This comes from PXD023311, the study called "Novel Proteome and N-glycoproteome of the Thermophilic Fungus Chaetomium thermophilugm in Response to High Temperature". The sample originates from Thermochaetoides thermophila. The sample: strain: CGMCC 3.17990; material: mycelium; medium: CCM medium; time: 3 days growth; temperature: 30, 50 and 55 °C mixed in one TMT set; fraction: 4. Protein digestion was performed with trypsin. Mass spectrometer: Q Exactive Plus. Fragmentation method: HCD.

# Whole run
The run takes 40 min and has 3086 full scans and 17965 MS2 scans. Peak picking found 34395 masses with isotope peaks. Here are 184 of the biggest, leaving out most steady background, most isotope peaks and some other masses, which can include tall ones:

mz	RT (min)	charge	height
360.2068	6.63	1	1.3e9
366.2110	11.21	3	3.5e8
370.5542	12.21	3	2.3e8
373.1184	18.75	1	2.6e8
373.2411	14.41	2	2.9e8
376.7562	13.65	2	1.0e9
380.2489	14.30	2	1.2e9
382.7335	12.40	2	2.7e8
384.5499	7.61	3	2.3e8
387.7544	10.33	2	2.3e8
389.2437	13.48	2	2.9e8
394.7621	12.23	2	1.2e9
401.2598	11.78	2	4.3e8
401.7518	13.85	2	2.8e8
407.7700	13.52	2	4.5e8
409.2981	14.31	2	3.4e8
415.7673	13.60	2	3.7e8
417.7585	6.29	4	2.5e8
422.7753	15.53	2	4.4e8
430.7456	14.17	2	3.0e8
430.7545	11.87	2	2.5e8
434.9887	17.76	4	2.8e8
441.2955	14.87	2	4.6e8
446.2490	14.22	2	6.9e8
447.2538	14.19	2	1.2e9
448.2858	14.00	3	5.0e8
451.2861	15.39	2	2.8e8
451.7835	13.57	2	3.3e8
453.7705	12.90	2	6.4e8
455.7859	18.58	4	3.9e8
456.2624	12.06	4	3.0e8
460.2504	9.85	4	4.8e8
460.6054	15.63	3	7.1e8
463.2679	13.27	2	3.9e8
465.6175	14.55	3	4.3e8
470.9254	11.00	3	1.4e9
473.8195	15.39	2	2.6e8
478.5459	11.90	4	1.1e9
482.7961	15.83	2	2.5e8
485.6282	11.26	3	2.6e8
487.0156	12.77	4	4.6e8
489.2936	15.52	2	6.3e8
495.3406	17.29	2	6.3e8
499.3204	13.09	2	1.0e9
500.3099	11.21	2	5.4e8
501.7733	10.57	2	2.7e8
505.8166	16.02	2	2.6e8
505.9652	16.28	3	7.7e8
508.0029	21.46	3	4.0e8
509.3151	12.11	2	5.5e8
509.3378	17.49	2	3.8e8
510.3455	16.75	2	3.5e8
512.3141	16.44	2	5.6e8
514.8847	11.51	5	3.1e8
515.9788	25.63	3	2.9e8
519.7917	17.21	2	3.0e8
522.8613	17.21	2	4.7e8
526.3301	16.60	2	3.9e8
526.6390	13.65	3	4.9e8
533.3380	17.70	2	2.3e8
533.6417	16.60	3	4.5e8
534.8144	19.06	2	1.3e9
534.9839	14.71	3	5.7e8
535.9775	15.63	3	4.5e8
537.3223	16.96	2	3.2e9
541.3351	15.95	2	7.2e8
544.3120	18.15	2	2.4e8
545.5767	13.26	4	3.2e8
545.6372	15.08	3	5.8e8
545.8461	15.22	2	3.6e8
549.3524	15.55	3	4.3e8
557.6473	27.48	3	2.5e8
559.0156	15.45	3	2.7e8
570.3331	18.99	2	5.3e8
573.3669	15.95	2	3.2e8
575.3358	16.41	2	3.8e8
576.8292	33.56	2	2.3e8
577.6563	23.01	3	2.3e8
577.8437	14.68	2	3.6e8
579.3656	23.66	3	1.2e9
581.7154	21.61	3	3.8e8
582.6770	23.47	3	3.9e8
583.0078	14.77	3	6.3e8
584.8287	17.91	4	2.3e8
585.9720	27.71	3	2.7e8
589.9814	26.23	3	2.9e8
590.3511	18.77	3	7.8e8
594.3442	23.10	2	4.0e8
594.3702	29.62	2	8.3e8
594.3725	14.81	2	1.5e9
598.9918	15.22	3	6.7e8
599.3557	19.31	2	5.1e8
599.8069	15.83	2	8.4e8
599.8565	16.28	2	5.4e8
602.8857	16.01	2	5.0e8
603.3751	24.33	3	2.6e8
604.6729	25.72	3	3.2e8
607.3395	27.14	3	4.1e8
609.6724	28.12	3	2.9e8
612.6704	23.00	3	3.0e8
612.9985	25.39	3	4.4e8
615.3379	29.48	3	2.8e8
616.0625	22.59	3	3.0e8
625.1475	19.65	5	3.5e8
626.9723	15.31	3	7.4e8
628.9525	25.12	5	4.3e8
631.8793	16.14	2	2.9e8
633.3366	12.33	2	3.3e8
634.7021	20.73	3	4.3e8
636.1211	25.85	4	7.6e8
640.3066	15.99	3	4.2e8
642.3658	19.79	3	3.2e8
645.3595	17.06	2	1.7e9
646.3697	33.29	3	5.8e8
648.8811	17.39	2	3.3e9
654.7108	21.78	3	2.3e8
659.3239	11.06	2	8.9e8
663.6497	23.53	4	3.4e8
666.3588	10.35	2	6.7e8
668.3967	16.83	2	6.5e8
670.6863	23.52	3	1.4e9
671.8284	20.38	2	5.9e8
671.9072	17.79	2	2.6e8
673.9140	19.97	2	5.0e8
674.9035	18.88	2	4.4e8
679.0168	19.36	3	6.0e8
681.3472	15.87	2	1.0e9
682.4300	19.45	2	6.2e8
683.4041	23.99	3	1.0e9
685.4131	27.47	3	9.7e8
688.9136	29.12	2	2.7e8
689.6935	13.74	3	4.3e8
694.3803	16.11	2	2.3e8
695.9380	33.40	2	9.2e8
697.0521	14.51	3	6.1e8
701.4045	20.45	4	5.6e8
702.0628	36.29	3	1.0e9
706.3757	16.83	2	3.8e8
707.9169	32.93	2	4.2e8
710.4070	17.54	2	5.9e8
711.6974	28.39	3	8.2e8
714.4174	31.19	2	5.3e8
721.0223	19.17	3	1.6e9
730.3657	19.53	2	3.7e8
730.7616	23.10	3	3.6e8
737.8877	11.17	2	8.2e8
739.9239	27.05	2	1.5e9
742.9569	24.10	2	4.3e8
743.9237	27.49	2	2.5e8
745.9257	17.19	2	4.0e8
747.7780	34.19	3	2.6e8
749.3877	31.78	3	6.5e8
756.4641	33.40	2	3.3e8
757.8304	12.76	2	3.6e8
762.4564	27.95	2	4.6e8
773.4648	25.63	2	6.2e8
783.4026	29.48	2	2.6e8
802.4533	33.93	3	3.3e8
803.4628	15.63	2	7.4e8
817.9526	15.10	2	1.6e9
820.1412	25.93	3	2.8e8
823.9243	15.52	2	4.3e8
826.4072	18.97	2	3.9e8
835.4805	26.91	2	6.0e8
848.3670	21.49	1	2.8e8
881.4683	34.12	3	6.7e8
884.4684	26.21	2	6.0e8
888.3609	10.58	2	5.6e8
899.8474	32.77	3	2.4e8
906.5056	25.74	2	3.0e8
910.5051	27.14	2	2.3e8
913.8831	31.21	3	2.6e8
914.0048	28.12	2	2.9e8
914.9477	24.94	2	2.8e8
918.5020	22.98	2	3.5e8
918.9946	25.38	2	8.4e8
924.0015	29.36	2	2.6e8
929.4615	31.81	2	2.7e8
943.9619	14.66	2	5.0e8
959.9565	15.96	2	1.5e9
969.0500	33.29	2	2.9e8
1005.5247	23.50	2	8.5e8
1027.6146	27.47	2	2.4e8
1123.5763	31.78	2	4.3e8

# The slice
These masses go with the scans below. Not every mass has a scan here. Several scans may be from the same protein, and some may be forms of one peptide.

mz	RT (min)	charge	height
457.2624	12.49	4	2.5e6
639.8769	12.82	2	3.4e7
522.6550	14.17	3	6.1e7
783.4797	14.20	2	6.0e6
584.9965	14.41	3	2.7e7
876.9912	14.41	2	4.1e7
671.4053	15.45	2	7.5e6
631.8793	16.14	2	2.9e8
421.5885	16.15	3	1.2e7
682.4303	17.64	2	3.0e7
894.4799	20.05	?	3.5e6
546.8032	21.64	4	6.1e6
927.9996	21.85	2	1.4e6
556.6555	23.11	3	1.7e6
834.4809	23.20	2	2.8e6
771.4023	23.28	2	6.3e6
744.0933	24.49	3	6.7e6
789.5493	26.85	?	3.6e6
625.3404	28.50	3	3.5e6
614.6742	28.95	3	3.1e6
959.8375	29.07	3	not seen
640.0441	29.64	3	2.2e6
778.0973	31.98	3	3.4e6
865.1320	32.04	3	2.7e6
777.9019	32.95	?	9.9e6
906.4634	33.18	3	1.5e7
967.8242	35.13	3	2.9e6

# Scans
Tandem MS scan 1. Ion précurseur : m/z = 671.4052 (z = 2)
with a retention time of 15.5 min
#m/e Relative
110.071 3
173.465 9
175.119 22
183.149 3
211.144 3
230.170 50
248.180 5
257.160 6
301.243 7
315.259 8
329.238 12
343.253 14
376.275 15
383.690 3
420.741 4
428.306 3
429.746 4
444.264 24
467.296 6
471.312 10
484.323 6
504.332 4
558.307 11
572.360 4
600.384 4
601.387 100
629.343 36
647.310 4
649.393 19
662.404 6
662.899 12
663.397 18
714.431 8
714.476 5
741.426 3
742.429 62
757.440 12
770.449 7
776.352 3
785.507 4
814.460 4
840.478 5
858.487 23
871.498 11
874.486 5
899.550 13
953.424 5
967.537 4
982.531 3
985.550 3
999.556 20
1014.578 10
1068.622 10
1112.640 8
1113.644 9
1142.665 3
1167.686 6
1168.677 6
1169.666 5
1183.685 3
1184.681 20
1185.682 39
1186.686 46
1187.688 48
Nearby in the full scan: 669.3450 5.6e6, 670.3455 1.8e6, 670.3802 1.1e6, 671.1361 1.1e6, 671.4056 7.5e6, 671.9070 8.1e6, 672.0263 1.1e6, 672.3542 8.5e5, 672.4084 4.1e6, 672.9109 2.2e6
Marked peaks:
175.12 y1
484.32 y4
770.45 y7
871.50 y8
999.56 y9
343.25 b1
471.31 b2
572.36 b3
757.44 b5
858.49 b6
1068.62 b8
1167.69 b9
257.16 y2-NH3
467.30 y4-NH3
982.53 y9-NH3
840.48 b6-H2O
315.26 a1
662.40 precursor-H2O^2+
230.17 tag ion
ID: [+229.1629]-LQTGQTPIVR
How sure: near certain, 99%
Other possibilities: none

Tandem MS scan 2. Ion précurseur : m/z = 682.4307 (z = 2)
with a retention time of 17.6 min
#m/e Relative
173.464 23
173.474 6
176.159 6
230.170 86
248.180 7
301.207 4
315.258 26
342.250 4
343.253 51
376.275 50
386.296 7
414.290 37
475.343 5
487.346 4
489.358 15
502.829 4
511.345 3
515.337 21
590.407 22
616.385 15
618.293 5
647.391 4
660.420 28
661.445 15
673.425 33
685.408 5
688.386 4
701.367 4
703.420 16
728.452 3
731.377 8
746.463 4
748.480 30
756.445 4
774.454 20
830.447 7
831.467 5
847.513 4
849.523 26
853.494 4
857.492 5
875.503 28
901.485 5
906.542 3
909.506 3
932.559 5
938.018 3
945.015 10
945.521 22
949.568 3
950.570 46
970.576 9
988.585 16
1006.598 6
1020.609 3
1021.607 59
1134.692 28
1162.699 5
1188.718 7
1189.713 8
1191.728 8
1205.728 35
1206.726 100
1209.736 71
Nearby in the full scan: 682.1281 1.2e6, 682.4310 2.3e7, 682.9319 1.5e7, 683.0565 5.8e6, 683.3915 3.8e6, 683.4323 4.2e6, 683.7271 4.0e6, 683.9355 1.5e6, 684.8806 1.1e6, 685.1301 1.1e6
Marked peaks:
376.28 y1
489.36 y2
590.41 y3
661.45 y4
748.48 y5
849.52 y6
950.57 y7
1021.61 y8
343.25 b1
414.29 b2
515.34 b3
616.39 b4
703.42 b5
774.45 b6
875.50 b7
988.59 b8
932.56 y7-H2O
685.41 b5-H2O
756.45 b6-H2O
857.49 b7-H2O
970.58 b8-H2O
315.26 a1
386.30 a2
487.35 a3
746.46 a6
673.43 precursor-H2O^2+
230.17 tag ion
ID: [+229.1629]-LATTSATLK[+229.1629]
How sure: near certain, 99%
Other possibilities: none

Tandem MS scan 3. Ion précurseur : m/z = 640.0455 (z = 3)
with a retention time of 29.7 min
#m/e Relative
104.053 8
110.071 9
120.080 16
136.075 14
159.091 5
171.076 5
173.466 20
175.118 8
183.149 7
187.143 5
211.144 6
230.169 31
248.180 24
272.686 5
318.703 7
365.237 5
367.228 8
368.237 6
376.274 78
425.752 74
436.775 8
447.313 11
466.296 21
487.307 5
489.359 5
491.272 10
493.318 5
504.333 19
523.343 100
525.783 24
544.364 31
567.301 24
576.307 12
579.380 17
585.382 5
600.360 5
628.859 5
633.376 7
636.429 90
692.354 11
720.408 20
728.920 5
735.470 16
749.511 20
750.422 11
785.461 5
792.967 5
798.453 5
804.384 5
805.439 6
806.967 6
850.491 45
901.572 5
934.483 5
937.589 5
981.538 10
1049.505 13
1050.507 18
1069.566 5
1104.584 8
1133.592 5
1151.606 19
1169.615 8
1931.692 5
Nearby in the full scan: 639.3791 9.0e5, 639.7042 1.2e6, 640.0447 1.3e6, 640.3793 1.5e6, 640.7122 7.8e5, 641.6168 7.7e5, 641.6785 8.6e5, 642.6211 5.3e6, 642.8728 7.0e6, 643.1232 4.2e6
Marked peaks:
376.27 y1
523.34 y2
636.43 y3
749.51 y4
937.59 y6
367.23 b1
466.30 b2
579.38 b3
318.70 b4^2+
735.47 b5
368.24 b5^2+
850.49 b6
425.75 b6^2+
981.54 b7
491.27 b7^2+
1169.62 b9
525.78 b8-H2O^2+
1151.61 b9-H2O
576.31 b9-H2O^2+
104.05 M immonium
110.07 H immonium
120.08 F immonium
230.17 tag ion
ID: [+229.1629]-HVIGVDMSTIIFK[+229.1629]
How sure: near certain, 99%
Other possibilities: none
Further peaks fit a co-eluting peptide: [+229.1629]-NSNFLEDPLIPAK[+229.1629], 3+, precursor 639.37. Ions: y2 447.31, y3 544.36, b4 692.35, b5 805.44, b6 934.48, b7 1049.51

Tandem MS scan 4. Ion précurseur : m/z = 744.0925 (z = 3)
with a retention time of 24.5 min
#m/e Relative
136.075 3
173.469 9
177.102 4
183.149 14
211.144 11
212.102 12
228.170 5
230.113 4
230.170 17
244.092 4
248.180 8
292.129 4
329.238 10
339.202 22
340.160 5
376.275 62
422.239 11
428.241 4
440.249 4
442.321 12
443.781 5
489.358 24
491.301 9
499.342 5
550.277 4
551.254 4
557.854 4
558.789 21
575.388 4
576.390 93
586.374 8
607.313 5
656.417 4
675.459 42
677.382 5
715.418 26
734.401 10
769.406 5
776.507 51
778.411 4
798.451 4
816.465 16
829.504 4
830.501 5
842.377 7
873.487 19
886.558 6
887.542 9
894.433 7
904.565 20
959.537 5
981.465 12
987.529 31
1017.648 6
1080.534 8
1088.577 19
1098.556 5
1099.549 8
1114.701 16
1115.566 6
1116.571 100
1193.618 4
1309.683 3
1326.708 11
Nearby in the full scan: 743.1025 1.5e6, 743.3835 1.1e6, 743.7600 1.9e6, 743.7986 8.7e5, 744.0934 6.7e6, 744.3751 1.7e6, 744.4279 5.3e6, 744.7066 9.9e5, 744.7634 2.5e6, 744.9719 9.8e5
Marked peaks:
376.28 y1
489.36 y2
576.39 y3
675.46 y4
776.51 y5
904.57 y6
1017.65 y7
1114.70 y8
557.85 y8^2+
329.24 b1
442.32 b2
499.34 b3
586.37 b4
715.42 b5
816.47 b6
873.49 b7
987.53 b8
1116.57 b9
1326.71 b11
886.56 y6-H2O
887.54 y6-NH3
443.78 y6-H2O^2+
798.45 b6-H2O
1098.56 b9-H2O
1099.55 b9-NH3
1309.68 b11-NH3
959.54 a8
1088.58 a9
183.15 internal-PL-CO
211.14 internal-PL
212.10 internal-QT-H2O
230.11 internal-QT
244.09 internal-NE
339.20 internal-PLQ
440.25 internal-PLQT
230.17 tag ion
ID: [+229.1629]-VIGSETGNEPLQTVSIK[+229.1629]
How sure: near certain, 99%
Other possibilities: none

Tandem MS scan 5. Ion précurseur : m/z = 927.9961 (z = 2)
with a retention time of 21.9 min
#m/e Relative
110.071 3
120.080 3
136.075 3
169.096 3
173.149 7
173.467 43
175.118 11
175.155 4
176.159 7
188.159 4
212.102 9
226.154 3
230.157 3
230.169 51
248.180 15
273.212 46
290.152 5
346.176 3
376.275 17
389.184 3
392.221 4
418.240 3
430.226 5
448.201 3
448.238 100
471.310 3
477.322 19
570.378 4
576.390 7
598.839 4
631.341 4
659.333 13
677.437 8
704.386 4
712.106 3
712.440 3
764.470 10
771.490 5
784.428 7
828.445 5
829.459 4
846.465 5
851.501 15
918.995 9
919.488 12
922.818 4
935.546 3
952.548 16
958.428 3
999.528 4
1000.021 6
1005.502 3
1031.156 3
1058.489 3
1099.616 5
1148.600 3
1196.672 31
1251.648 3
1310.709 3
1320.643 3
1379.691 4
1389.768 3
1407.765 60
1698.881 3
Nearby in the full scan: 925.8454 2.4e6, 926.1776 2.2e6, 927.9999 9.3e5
Marked peaks:
376.28 y1
477.32 y2
576.39 y3
677.44 y4
764.47 y5
851.50 y6
952.55 y7
1099.62 y8
1196.67 y9
598.84 y9^2+
1310.71 y10
1407.77 y11
704.39 y11^2+
448.24 b1
659.33 b3
631.34 a3
919.00 precursor-H2O^2+
919.49 precursor-NH3^2+
212.10 internal-PN
346.18 internal-PFT
120.08 F immonium
230.17 tag ion
ID: [+229.1629]-W[+31.9898]PNPFTSSTVTK[+229.1629]
How sure: very likely, 90%
Other possibilities: none

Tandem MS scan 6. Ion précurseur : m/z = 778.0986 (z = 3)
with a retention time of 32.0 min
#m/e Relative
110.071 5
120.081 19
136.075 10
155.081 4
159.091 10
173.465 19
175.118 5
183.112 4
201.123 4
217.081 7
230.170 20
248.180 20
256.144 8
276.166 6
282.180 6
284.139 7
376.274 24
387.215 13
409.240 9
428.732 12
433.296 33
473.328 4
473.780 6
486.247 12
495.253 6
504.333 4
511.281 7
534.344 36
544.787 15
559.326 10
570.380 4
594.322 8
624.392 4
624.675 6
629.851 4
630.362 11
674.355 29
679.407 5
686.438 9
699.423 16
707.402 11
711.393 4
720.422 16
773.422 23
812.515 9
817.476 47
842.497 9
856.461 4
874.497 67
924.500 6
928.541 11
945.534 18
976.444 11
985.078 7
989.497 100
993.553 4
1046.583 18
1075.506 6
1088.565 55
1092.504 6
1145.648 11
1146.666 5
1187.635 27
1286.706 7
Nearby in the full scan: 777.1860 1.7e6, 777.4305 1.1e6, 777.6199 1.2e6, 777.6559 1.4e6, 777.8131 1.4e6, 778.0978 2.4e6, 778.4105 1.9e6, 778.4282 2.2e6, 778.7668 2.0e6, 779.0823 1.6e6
Marked peaks:
376.27 y1
433.30 y2
534.34 y3
720.42 y4
817.48 y5
409.24 y5^2+
874.50 y6
945.53 y7
1046.58 y8
1145.65 y9
559.33 b3
674.36 b4
773.42 b5
989.50 b7
1088.57 b8
1187.64 b9
1286.71 b10
856.46 b6-H2O
155.08 internal-GP
183.11 internal-VT-H2O
201.12 internal-VT
217.08 internal-TD
256.14 internal-PW-CO
284.14 internal-PW
159.09 W immonium
230.17 tag ion
ID: [+229.1629]-TIDDVTDVVVTAGPWTGK[+229.1629]
How sure: near certain, 99%
Other possibilities: none

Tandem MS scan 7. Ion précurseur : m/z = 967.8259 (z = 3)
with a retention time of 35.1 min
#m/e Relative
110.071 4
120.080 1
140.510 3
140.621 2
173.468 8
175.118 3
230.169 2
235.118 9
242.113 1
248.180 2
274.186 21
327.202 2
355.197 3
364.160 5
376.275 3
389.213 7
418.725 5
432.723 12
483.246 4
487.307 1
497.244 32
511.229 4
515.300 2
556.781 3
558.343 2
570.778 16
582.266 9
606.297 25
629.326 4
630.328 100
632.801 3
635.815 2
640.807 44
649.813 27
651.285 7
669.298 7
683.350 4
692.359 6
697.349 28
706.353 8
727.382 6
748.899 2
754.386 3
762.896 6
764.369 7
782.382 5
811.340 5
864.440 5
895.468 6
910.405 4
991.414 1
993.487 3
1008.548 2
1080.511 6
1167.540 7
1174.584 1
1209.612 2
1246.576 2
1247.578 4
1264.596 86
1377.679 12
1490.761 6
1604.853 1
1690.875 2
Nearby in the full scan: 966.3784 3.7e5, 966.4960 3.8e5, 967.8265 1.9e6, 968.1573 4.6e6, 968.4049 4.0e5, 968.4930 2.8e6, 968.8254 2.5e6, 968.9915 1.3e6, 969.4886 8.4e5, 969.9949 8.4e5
Marked peaks:
175.12 y1
274.19 y2
389.21 y3
811.34 y6
910.41 y7
1080.51 y9
1167.54 y10
1264.60 y11
632.80 y11^2+
1377.68 y12
1490.76 y13
1690.88 y15
515.30 b3
630.33 b4
727.38 b5
864.44 b6
432.72 b6^2+
993.49 b7
497.24 b7^2+
570.78 b8^2+
606.30 b9^2+
649.81 b10^2+
706.35 b11^2+
762.90 b12^2+
1246.58 y11-H2O
1247.58 y11-NH3
640.81 b10-H2O^2+
697.35 b11-H2O^2+
487.31 a3
235.12 internal-PH
242.11 internal-PSG
355.20 internal-IPSG
364.16 internal-PHE
511.23 internal-PHEF
582.27 internal-PHEFA
669.30 internal-PHEFAS
110.07 H immonium
120.08 F immonium
230.17 tag ion
ID: [+229.1629]-DGIDPHEFASLLIPSGLVC[+57.0215]FDDVR
How sure: near certain, 99%
Other possibilities: none

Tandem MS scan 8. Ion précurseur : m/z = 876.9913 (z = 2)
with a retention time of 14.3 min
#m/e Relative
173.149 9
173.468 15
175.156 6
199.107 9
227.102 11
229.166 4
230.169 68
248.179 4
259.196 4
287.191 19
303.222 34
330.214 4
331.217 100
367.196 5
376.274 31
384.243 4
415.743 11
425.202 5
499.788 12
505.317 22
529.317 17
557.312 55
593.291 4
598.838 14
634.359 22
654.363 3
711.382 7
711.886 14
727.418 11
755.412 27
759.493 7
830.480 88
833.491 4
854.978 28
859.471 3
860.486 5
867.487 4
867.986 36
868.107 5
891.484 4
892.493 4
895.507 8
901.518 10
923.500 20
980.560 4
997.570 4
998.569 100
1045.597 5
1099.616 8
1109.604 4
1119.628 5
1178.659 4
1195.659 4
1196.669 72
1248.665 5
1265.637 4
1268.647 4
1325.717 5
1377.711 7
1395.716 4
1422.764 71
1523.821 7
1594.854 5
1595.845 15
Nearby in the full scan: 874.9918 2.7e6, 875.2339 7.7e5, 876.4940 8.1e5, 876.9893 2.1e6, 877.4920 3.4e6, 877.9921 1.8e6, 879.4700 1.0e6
Marked peaks:
376.27 y1
505.32 y2
634.36 y3
830.48 y5
901.52 y6
998.57 y7
499.79 y7^2+
1099.62 y8
1196.67 y9
598.84 y9^2+
1325.72 y10
1422.76 y11
711.89 y11^2+
331.22 b1
557.31 b3
654.36 b4
755.41 b5
923.50 b7
1119.63 b9
1248.67 b10
1377.71 b11
980.56 y7-H2O
1178.66 y9-H2O
303.22 a1
529.32 a3
727.42 a5
895.51 a7
867.99 precursor-H2O^2+
199.11 internal-PT
227.10 internal-PE
367.20 internal-PTPA
425.20 internal-PEPT
593.29 internal-PEPTPA
230.17 tag ion
ID: [+229.1629]-TPEPTPAPVEEK[+229.1629]
How sure: near certain, 99%
Other possibilities: none

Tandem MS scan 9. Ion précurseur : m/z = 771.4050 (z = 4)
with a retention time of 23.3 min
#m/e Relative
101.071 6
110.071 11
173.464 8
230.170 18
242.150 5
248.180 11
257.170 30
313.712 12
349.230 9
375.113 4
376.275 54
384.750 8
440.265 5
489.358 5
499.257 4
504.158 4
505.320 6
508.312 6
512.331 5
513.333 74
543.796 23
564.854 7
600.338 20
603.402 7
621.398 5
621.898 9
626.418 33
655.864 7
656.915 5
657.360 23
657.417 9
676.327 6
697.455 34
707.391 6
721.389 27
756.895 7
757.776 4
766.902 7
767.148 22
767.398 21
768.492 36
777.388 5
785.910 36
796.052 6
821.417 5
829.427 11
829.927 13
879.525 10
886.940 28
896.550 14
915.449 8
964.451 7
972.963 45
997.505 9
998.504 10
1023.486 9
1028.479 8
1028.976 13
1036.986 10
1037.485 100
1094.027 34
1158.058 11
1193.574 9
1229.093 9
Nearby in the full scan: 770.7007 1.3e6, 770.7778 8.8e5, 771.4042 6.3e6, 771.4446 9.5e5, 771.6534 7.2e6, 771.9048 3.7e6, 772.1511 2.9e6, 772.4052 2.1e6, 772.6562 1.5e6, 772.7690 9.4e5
Marked peaks: nothing assigned
ID: unassigned

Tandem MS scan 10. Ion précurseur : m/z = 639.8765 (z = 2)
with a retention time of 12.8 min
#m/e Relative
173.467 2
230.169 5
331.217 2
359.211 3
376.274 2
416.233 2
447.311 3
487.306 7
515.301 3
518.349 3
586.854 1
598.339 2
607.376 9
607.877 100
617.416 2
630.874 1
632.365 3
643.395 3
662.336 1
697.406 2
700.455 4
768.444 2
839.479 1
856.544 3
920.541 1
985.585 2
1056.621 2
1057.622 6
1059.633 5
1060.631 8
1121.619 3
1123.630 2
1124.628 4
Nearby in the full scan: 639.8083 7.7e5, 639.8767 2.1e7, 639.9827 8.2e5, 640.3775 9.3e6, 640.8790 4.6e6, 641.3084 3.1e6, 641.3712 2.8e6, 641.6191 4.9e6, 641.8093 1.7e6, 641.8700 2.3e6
Marked peaks:
376.27 y1
447.31 y2
518.35 y3
617.42 y4
920.54 y7
359.21 b1
416.23 b2
515.30 b3
662.34 b4
700.46 y5-CH4SO
856.54 y7-CH4SO
598.34 b4-CH4SO
697.41 b5-CH4SO
768.44 b6-CH4SO
839.48 b7-CH4SO
331.22 a1
487.31 a3
607.88 precursor-CH4SO^2+
630.87 precursor-H2O^2+
230.17 tag ion
ID: [+229.1629]-EGVM[+15.9949]VAAK[+229.1629]
How sure: near certain, 99%
Other possibilities: none

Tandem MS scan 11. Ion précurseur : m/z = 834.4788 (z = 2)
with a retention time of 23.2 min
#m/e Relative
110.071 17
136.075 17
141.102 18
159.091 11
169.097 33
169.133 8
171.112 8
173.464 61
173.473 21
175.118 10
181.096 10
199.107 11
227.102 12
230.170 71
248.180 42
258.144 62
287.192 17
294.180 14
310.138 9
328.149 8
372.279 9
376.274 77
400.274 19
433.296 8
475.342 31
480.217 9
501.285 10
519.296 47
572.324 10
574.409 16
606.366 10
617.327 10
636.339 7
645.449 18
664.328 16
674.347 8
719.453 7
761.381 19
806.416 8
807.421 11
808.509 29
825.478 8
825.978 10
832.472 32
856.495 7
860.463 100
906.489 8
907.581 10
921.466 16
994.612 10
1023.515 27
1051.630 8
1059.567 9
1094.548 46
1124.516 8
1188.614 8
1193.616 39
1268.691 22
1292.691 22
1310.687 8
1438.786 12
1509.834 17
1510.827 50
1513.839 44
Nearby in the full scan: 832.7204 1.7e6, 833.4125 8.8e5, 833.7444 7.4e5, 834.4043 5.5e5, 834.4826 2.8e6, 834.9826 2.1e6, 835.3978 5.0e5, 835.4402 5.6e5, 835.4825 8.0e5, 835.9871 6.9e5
Marked peaks:
376.27 y1
475.34 y2
574.41 y3
645.45 y4
808.51 y5
907.58 y6
994.61 y7
1051.63 y8
1268.69 y10
287.19 b1
400.27 b2
617.33 b4
674.35 b5
761.38 b6
1023.52 b8
1094.55 b9
1193.62 b10
1292.69 b11
372.28 a2
825.48 precursor-H2O^2+
171.11 internal-LG
136.08 Y immonium
230.17 tag ion
825.98 precursor-H2O^2+ isotope
ID: [+229.1629]-GLGC[+57.0215]GSVYAVVK[+229.1629]
How sure: near certain, 99%
Other possibilities: none

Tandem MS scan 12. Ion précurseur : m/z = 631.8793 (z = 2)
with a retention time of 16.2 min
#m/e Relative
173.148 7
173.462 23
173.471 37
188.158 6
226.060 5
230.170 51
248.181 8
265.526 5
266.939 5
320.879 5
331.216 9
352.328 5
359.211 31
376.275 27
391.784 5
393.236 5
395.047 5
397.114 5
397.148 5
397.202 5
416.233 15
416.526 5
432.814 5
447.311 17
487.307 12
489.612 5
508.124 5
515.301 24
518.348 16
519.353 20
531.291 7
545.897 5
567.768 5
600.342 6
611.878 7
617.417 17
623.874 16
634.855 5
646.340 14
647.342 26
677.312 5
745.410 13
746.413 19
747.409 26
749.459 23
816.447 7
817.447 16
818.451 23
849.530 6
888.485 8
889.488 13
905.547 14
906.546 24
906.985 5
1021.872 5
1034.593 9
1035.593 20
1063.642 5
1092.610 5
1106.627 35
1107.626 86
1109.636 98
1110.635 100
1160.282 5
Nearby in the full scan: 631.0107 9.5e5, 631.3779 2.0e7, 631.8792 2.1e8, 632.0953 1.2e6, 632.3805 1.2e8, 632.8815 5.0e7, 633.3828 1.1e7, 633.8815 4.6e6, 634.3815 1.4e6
Against scan 10, this peptide measures about 15.99 Da lighter. The peaks in common include scan 10's b1, b2, b3, y1, y2, y3 and y4. Moved by the same mass: scan 10's b4 to 646.34.
Marked peaks:
376.28 y1
447.31 y2
518.35 y3
617.42 y4
359.21 b1
416.23 b2
515.30 b3
646.34 b4
745.41 b5
816.45 b6
331.22 a1
487.31 a3
230.17 tag ion
ID: [+229.1629]-EGVMVAAK[+229.1629]
How sure: near certain, 99%
Other possibilities: none

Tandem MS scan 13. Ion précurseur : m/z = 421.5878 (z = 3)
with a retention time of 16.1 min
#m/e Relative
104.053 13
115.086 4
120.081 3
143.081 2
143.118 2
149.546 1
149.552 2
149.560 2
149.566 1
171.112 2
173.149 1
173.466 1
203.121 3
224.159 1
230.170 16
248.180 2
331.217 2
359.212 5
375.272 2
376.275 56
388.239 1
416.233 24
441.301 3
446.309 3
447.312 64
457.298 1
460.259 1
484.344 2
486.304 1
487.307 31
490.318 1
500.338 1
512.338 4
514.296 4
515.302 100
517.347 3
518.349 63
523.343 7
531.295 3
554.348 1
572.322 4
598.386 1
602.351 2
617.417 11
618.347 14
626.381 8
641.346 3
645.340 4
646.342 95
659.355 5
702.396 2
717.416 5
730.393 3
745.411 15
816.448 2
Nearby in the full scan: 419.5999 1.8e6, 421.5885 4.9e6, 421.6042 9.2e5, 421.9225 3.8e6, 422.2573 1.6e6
The same neutral mass as scan 12, in a different charge state and at about the same time. The peaks in common include that scan's b3, b4, b5, b6, y1, y2, y3 and y4.
Marked peaks:
376.28 y1
447.31 y2
224.16 y2^2+
518.35 y3
617.42 y4
359.21 b1
416.23 b2
515.30 b3
646.34 b4
745.41 b5
816.45 b6
500.34 y3-H2O
331.22 a1
388.24 a2
487.31 a3
618.35 a4
717.42 a5
115.09 internal-AA-CO
143.08 internal-AA
143.12 internal-VA-CO
171.11 internal-VA
104.05 M immonium
230.17 tag ion
ID: [+229.1629]-EGVMVAAK[+229.1629]
How sure: near certain, 99%
Other possibilities: none

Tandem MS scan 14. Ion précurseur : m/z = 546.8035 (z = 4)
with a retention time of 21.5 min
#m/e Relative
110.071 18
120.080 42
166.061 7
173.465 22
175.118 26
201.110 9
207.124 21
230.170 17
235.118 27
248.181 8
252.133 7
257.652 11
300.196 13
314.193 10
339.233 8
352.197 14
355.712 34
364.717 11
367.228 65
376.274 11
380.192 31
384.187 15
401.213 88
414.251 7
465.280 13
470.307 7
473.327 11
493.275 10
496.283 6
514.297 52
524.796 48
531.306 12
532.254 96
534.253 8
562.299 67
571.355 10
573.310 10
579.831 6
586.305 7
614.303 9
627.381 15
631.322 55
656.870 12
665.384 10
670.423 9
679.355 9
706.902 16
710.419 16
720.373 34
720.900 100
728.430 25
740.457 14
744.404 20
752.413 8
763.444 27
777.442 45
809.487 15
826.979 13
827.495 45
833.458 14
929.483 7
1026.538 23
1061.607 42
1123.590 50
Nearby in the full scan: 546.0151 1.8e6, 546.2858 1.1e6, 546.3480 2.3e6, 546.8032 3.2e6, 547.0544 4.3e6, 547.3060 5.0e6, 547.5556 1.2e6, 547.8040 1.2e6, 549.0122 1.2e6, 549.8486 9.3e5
Marked peaks:
175.12 y1
401.21 y3
201.11 y3^2+
532.25 y4
631.32 y5
744.40 y6
929.48 y8
1026.54 y9
1123.59 y10
562.30 y10^2+
679.36 y12^2+
367.23 b1
514.30 b2
257.65 b2^2+
627.38 b3
314.19 b3^2+
728.43 b4
364.72 b4^2+
827.50 b5
414.25 b5^2+
1061.61 b7
531.31 b7^2+
579.83 b8^2+
656.87 b10^2+
720.90 b11^2+
777.44 b12^2+
826.98 b13^2+
384.19 y3-NH3
720.37 y13-NH3^2+
496.28 b2-H2O
710.42 b4-H2O
355.71 b4-H2O^2+
809.49 b5-H2O
339.23 a1
207.12 internal-PH-CO
235.12 internal-PH
252.13 internal-PPG
380.19 internal-PPGQ
493.28 internal-PPGQL
614.30 internal-PHPPGQ
110.07 H immonium
120.08 F immonium
230.17 tag ion
ID: [+229.1629]-HFLTVPHPPGQLVMPER
How sure: near certain, 99%
Other possibilities: none

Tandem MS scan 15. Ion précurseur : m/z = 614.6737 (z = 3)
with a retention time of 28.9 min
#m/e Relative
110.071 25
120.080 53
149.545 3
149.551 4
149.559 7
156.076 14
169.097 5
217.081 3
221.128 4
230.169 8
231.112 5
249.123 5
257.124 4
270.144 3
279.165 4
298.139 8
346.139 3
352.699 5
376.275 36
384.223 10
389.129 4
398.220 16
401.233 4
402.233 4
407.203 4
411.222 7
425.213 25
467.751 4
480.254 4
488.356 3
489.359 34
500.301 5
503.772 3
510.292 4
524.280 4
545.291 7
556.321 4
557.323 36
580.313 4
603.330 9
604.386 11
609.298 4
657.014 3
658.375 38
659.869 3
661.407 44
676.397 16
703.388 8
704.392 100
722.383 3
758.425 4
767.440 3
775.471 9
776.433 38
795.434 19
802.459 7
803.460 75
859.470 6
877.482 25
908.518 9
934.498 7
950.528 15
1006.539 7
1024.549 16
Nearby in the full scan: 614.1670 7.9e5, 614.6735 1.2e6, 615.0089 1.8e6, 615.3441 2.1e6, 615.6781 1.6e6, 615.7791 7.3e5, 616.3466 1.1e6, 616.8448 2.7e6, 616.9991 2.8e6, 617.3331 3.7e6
Marked peaks:
156.08 y1
257.12 y2
425.21 y4
524.28 y5
934.50 y9
467.75 y9^2+
545.29 b2
658.38 b3
795.43 b4
398.22 b4^2+
908.52 b5
603.33 b8^2+
659.87 b9^2+
407.20 y4-H2O
767.44 a4
270.14 internal-PAT
298.14 internal-PAE
411.22 internal-LPAE
510.29 internal-PAEIV
110.07 H immonium
230.17 tag ion
ID: [+229.1629]-EWLHLPAEIVPATH
How sure: near certain, 98%
Other possibilities: none

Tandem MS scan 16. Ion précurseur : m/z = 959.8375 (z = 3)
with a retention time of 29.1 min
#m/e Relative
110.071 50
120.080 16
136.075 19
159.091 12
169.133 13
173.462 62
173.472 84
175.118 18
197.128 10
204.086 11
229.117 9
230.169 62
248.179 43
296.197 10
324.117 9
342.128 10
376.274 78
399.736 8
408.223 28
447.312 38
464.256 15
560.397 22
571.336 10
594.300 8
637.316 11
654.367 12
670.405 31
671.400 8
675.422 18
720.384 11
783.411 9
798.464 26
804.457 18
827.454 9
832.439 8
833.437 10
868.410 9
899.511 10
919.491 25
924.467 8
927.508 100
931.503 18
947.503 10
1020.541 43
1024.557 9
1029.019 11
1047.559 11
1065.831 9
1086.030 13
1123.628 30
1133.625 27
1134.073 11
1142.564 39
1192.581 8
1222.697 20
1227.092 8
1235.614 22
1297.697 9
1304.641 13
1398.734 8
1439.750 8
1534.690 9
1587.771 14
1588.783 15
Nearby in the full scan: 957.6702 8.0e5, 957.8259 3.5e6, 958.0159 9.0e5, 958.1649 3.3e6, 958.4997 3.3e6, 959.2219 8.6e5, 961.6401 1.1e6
Marked peaks:
376.27 y1
447.31 y2
560.40 y3
675.42 y4
804.46 y5
919.49 y6
1020.54 y7
1133.63 y8
571.34 b3
670.41 b4
798.46 b5
927.51 b6
1024.56 b7
1123.63 b8
1222.70 b9
899.51 a6
296.20 internal-PVV
136.08 Y immonium
230.17 tag ion
ID: [+229.1629]-NLNVQEPVVEETYITDEDLAK[+229.1629]
How sure: near certain, 99%
Other possibilities: none

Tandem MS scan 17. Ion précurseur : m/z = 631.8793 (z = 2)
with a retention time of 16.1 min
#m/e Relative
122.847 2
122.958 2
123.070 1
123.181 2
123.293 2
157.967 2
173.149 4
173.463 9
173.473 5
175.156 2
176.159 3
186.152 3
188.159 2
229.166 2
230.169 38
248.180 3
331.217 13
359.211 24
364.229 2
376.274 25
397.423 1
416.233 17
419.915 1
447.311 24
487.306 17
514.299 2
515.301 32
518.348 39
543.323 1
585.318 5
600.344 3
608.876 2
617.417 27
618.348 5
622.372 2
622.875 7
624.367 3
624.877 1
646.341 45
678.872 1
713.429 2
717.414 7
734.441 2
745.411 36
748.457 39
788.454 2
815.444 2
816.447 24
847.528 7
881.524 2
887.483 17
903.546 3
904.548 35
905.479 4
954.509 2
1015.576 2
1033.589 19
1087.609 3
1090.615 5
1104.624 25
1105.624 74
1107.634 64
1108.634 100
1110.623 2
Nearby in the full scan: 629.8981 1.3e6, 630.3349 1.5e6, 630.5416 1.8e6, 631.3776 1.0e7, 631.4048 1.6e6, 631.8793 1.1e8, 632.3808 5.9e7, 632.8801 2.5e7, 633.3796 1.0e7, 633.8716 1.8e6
Same precursor as scan 12 and at about the same time. Shared peaks include that scan's b3, b4, b5, b6, y1, y2, y3 and y4.
Marked peaks:
376.27 y1
447.31 y2
518.35 y3
617.42 y4
748.46 y5
847.53 y6
904.55 y7
359.21 b1
416.23 b2
515.30 b3
646.34 b4
745.41 b5
816.45 b6
887.48 b7
331.22 a1
487.31 a3
618.35 a4
717.41 a5
788.45 a6
622.88 precursor-H2O^2+
230.17 tag ion
ID: [+229.1629]-EGVMVAAK[+229.1629]
How sure: near certain, 99%
Other possibilities: none

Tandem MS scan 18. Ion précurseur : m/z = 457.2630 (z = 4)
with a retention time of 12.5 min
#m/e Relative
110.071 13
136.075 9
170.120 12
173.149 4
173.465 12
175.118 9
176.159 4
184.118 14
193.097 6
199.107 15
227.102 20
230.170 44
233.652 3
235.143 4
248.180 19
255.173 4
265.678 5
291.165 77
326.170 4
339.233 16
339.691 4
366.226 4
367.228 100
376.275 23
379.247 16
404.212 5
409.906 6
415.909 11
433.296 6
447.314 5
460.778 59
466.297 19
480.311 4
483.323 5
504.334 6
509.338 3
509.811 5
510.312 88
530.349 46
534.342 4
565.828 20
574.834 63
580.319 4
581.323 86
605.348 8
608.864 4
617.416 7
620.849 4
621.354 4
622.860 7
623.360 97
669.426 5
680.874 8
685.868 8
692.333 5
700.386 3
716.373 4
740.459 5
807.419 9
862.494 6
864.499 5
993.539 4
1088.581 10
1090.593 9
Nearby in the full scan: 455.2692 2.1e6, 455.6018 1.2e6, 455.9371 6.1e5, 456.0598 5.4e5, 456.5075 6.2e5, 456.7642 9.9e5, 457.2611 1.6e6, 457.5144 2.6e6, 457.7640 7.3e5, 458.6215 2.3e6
Marked peaks:
376.28 y1
433.30 y2
530.35 y3
265.68 y3^2+
379.25 y5^2+
460.78 y6^2+
510.31 y7^2+
574.83 y8^2+
623.36 y9^2+
415.91 y9^3+
680.87 y10^2+
367.23 b1
184.12 b1^2+
466.30 b2
233.65 b2^2+
581.32 b3
291.17 b3^2+
339.69 b4^2+
807.42 b5
404.21 b5^2+
669.43 y4-NH3
740.46 y5-NH3
565.83 y8-H2O^2+
339.23 a1
199.11 internal-PE-CO
227.10 internal-PE
326.17 internal-PEV
716.37 internal-PEVYAR
110.07 H immonium
136.08 Y immonium
230.17 tag ion
ID: [+229.1629]-HVDPEVYARPGK[+229.1629]
How sure: near certain, 99%
Other possibilities: none

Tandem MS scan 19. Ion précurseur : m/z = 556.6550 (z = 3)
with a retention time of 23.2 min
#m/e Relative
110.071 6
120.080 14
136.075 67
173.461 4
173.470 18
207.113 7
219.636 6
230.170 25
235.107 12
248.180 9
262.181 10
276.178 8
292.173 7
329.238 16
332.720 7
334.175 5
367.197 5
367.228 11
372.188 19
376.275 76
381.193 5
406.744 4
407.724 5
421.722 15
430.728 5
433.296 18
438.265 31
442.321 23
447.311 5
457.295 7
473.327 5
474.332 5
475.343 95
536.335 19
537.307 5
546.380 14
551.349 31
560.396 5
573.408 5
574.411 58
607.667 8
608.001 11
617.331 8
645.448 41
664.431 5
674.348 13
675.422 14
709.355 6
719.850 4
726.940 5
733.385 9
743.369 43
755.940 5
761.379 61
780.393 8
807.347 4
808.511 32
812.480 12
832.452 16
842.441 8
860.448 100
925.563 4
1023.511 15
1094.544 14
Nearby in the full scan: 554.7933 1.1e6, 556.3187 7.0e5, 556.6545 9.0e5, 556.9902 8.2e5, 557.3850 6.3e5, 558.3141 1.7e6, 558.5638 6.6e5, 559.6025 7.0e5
The same neutral mass as scan 11, at another charge and at about the same time. Shared peaks include that scan's b6, b8, b9, y1, y2, y3, y4 and y5.
Marked peaks:
376.28 y1
475.34 y2
574.41 y3
645.45 y4
808.51 y5
457.30 b3
617.33 b4
674.35 b5
761.38 b6
860.45 b7
1023.51 b8
1094.54 b9
743.37 b6-H2O
842.44 b7-H2O
733.39 a6
832.45 a7
207.11 internal-YA-CO
235.11 internal-YA
334.18 internal-VYA
136.08 Y immonium
230.17 tag ion
ID: [+229.1629]-GLGC[+57.0215]GSVYAVVK[+229.1629]
How sure: near certain, 99%
Other possibilities: none

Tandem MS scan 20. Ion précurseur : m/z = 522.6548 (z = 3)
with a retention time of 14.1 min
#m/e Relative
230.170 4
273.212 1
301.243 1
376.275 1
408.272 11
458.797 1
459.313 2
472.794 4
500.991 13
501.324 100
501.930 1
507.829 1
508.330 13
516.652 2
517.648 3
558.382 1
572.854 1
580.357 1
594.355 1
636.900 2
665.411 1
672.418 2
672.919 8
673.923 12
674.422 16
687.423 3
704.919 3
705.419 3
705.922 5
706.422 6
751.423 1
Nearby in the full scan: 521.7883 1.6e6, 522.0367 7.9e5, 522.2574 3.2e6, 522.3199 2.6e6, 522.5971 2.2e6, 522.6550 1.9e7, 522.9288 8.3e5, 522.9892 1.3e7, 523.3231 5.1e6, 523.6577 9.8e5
Marked peaks:
376.28 y1
751.42 y4
408.27 b3^2+
472.79 b4^2+
459.31 y2-CH4SO
558.38 y3-CH4SO
687.42 y4-CH4SO
501.32 precursor-CH4SO^3+
516.65 precursor-H2O^3+
230.17 tag ion
ID: [+229.1629]-LK[+229.1629]DEVM[+15.9949]K[+229.1629]
How sure: very likely, 90%
Other possibilities: none

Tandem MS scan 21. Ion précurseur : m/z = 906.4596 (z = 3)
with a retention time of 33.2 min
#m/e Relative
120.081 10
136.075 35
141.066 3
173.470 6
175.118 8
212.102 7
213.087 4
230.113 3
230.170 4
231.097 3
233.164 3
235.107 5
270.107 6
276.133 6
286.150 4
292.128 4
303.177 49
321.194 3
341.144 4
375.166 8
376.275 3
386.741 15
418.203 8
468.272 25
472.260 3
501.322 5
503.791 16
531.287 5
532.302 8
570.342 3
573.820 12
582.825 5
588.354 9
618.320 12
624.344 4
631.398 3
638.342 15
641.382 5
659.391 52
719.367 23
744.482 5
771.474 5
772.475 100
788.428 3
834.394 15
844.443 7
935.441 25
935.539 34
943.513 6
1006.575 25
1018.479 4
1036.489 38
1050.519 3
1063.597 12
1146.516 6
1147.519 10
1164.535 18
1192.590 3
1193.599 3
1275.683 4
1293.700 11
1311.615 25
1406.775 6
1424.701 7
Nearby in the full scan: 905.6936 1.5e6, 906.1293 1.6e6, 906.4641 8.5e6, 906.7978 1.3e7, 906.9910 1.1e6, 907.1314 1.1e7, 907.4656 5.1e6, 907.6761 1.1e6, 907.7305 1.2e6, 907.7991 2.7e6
Marked peaks:
175.12 y1
303.18 y2
418.20 y3
531.29 y4
618.32 y5
719.37 y6
834.39 y7
935.44 y8
1036.49 y9
1311.62 y11
1424.70 y12
501.32 b3
588.35 b4
659.39 b5
772.48 b6
935.54 b7
1006.58 b8
1063.60 b9
1406.78 b12
286.15 y2-NH3
1018.48 y9-H2O
1147.52 y10-NH3
570.34 b4-H2O
641.38 b5-H2O
1275.68 b11-H2O
631.40 a5
744.48 a6
212.10 internal-QT-H2O
213.09 internal-TE-H2O
230.11 internal-QT
231.10 internal-TE
235.11 internal-YA
276.13 internal-FQ
292.13 internal-YAG
120.08 F immonium
136.08 Y immonium
230.17 tag ion
ID: [+229.1629]-ASLSAIYAGTELFQTTDTSLDQR
How sure: very likely, 90%
Other possibilities: none

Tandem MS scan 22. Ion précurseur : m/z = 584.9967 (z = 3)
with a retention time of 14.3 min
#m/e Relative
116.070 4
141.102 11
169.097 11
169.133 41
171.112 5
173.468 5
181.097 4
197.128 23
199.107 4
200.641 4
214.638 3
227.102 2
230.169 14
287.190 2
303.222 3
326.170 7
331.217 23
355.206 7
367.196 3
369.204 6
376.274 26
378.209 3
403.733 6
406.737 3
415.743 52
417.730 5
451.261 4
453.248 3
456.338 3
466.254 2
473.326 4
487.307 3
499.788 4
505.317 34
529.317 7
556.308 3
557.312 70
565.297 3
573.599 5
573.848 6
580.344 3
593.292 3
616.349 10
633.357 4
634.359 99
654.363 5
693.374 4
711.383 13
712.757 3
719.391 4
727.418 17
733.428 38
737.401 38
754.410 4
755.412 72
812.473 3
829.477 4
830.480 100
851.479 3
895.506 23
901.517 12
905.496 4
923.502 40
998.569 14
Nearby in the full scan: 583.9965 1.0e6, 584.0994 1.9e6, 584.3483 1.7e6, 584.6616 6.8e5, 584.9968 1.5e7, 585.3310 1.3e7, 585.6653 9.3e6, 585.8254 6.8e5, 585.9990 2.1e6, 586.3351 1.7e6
Same neutral mass as scan 8, in a different charge state and at about the same time. The peaks in common include that scan's b7, y1, y2, y3, y5, y6, y7 and y7^2+.
Marked peaks:
376.27 y1
505.32 y2
634.36 y3
733.43 y4
830.48 y5
415.74 y5^2+
901.52 y6
451.26 y6^2+
998.57 y7
499.79 y7^2+
331.22 b1
557.31 b3
654.36 b4
755.41 b5
923.50 b7
487.31 y2-H2O
616.35 y3-H2O
812.47 y5-H2O
406.74 y5-H2O^2+
737.40 b5-H2O
905.50 b7-H2O
303.22 a1
529.32 a3
727.42 a5
895.51 a7
141.10 internal-PA-CO
169.10 internal-PA
169.13 internal-PV-CO
171.11 internal-PT-CO
181.10 internal-PT-H2O
197.13 internal-PV
199.11 internal-PT
227.10 internal-PE
326.17 internal-PVE
367.20 internal-PTPA
593.29 internal-PEPTPA
230.17 tag ion
ID: [+229.1629]-TPEPTPAPVEEK[+229.1629]
How sure: near certain, 99%
Other possibilities: none

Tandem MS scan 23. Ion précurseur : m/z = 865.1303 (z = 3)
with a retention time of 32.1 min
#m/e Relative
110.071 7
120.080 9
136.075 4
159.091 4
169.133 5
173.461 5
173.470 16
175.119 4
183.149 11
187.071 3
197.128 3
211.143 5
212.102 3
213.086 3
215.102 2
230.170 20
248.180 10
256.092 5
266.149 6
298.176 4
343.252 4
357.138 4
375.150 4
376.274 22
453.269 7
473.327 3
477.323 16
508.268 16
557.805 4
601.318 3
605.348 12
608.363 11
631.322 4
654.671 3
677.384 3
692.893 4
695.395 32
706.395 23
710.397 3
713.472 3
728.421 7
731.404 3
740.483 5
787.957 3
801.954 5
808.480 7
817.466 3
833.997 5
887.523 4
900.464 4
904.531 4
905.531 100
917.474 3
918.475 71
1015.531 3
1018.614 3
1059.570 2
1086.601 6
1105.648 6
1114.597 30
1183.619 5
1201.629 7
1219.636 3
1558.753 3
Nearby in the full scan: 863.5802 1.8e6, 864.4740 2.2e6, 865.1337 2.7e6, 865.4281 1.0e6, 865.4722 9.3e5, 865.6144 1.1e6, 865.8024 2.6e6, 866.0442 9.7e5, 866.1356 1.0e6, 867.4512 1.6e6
Marked peaks:
376.27 y1
477.32 y2
608.36 y3
695.40 y4
808.48 y5
905.53 y6
453.27 y6^2+
1018.61 y7
1105.65 y8
343.25 b1
605.35 b3
706.40 b4
918.48 b6
1015.53 b7
1114.60 b8
1201.63 b9
677.38 y4-H2O
887.52 y6-H2O
900.46 b6-H2O
1183.62 b9-H2O
1086.60 a8
169.13 internal-PV-CO
183.15 internal-LP-CO
187.07 internal-GE
197.13 internal-PV
211.14 internal-LP
213.09 internal-PD
298.18 internal-SLP
375.15 internal-STGE
120.08 F immonium
230.17 tag ion
ID: [+229.1629]-IFDTPDPVSTGESLPISMTK[+229.1629]
How sure: near certain, 99%
Other possibilities: none

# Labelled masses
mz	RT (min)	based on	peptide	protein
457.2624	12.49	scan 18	[+229.1629]-HVDPEVYARPGK[+229.1629]	Putative UPF0673 membrane protein (G0S829)
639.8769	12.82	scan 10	[+229.1629]-EGVM[+15.9949]VAAK[+229.1629]	40S ribosomal protein s10-like protein (G0RZD8)
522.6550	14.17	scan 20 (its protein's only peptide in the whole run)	[+229.1629]-LK[+229.1629]DEVM[+15.9949]K[+229.1629]	Small ribosomal subunit protein uS5 (G0SAV4) (rests on one peptide)
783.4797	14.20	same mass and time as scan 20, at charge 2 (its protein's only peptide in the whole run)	[+229.1629]-LK[+229.1629]DEVM[+15.9949]K[+229.1629]	Small ribosomal subunit protein uS5 (G0SAV4) (rests on one peptide)
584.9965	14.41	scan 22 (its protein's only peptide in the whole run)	[+229.1629]-TPEPTPAPVEEK[+229.1629]	Oxidoreductase-like domain-containing protein (G0S982) (rests on one peptide)
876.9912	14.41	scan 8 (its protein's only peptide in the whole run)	[+229.1629]-TPEPTPAPVEEK[+229.1629]	Oxidoreductase-like domain-containing protein (G0S982) (rests on one peptide)
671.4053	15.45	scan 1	[+229.1629]-LQTGQTPIVR	DNA-directed RNA polymerase subunit beta (G0SBR6)
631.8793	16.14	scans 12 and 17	[+229.1629]-EGVMVAAK[+229.1629]	40S ribosomal protein s10-like protein (G0RZD8)
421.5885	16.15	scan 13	[+229.1629]-EGVMVAAK[+229.1629]	40S ribosomal protein s10-like protein (G0RZD8)
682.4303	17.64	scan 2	[+229.1629]-LATTSATLK[+229.1629]	Putative ER to golgi transport protein (G0S2F3)
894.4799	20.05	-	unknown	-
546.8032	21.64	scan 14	[+229.1629]-HFLTVPHPPGQLVMPER	Putative ER to golgi transport protein (G0S2F3)
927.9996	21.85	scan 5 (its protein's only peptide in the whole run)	[+229.1629]-W[+31.9898]PNPFTSSTVTK[+229.1629]	Uncharacterized protein (G0S9G5) (rests on one peptide)
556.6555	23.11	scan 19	[+229.1629]-GLGC[+57.0215]GSVYAVVK[+229.1629]	Putative UPF0673 membrane protein (G0S829)
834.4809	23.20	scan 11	[+229.1629]-GLGC[+57.0215]GSVYAVVK[+229.1629]	Putative UPF0673 membrane protein (G0S829)
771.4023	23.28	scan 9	unknown	-
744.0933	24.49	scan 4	[+229.1629]-VIGSETGNEPLQTVSIK[+229.1629]	DNA-directed RNA polymerase subunit beta (G0SBR6)
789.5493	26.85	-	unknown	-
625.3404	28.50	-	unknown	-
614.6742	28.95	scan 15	[+229.1629]-EWLHLPAEIVPATH	40S ribosomal protein s10-like protein (G0RZD8)
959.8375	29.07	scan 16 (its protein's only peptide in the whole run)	[+229.1629]-NLNVQEPVVEETYITDEDLAK[+229.1629]	Uncharacterized protein (G0RYK7) (rests on one peptide)
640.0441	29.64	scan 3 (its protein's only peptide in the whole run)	[+229.1629]-HVIGVDMSTIIFK[+229.1629]	type I protein arginine methyltransferase (G0SDS0) (rests on one peptide)
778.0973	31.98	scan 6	[+229.1629]-TIDDVTDVVVTAGPWTGK[+229.1629]	Putative UPF0673 membrane protein (G0S829)
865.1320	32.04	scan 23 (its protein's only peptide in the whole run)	[+229.1629]-IFDTPDPVSTGESLPISMTK[+229.1629]	Zinc finger domain-containing protein (G0SBH0) (rests on one peptide)
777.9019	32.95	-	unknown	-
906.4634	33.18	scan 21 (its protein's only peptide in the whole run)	[+229.1629]-ASLSAIYAGTELFQTTDTSLDQR	Ubiquinone biosynthesis protein (G0SB15) (rests on one peptide)
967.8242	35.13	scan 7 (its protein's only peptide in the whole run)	[+229.1629]-DGIDPHEFASLLIPSGLVC[+57.0215]FDDVR	poly(A)-specific ribonuclease (G0S680) (rests on one peptide)

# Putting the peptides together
- Scans 1 and 4: 2 peptides of DNA-directed RNA polymerase subunit beta (CTHT_0054520, G0SBR6, Chaetomium thermophilum). These scans cover residues 744-753 and 900-916 of its 1235 residues.
- Scans 2 and 14: 2 peptides of Putative ER to golgi transport protein (CTHT_0017030, G0S2F3, Chaetomium thermophilum). These scans cover residues 715-723 and 743-759 of its 992 residues.
- Scans 6, 11, 18 and 19: 3 peptides of Putative UPF0673 membrane protein (CTHT_0029170, G0S829, Chaetomium thermophilum). These scans cover residues 124-135, 299-316 and 369-380 of its 501 residues.
- Scans 10, 12, 13, 15 and 17: 2 peptides of 40S ribosomal protein s10-like protein (CTHT_0002610, G0RZD8, Chaetomium thermophilum). These scans cover residues 18-25 and 76-89 of its 159 residues.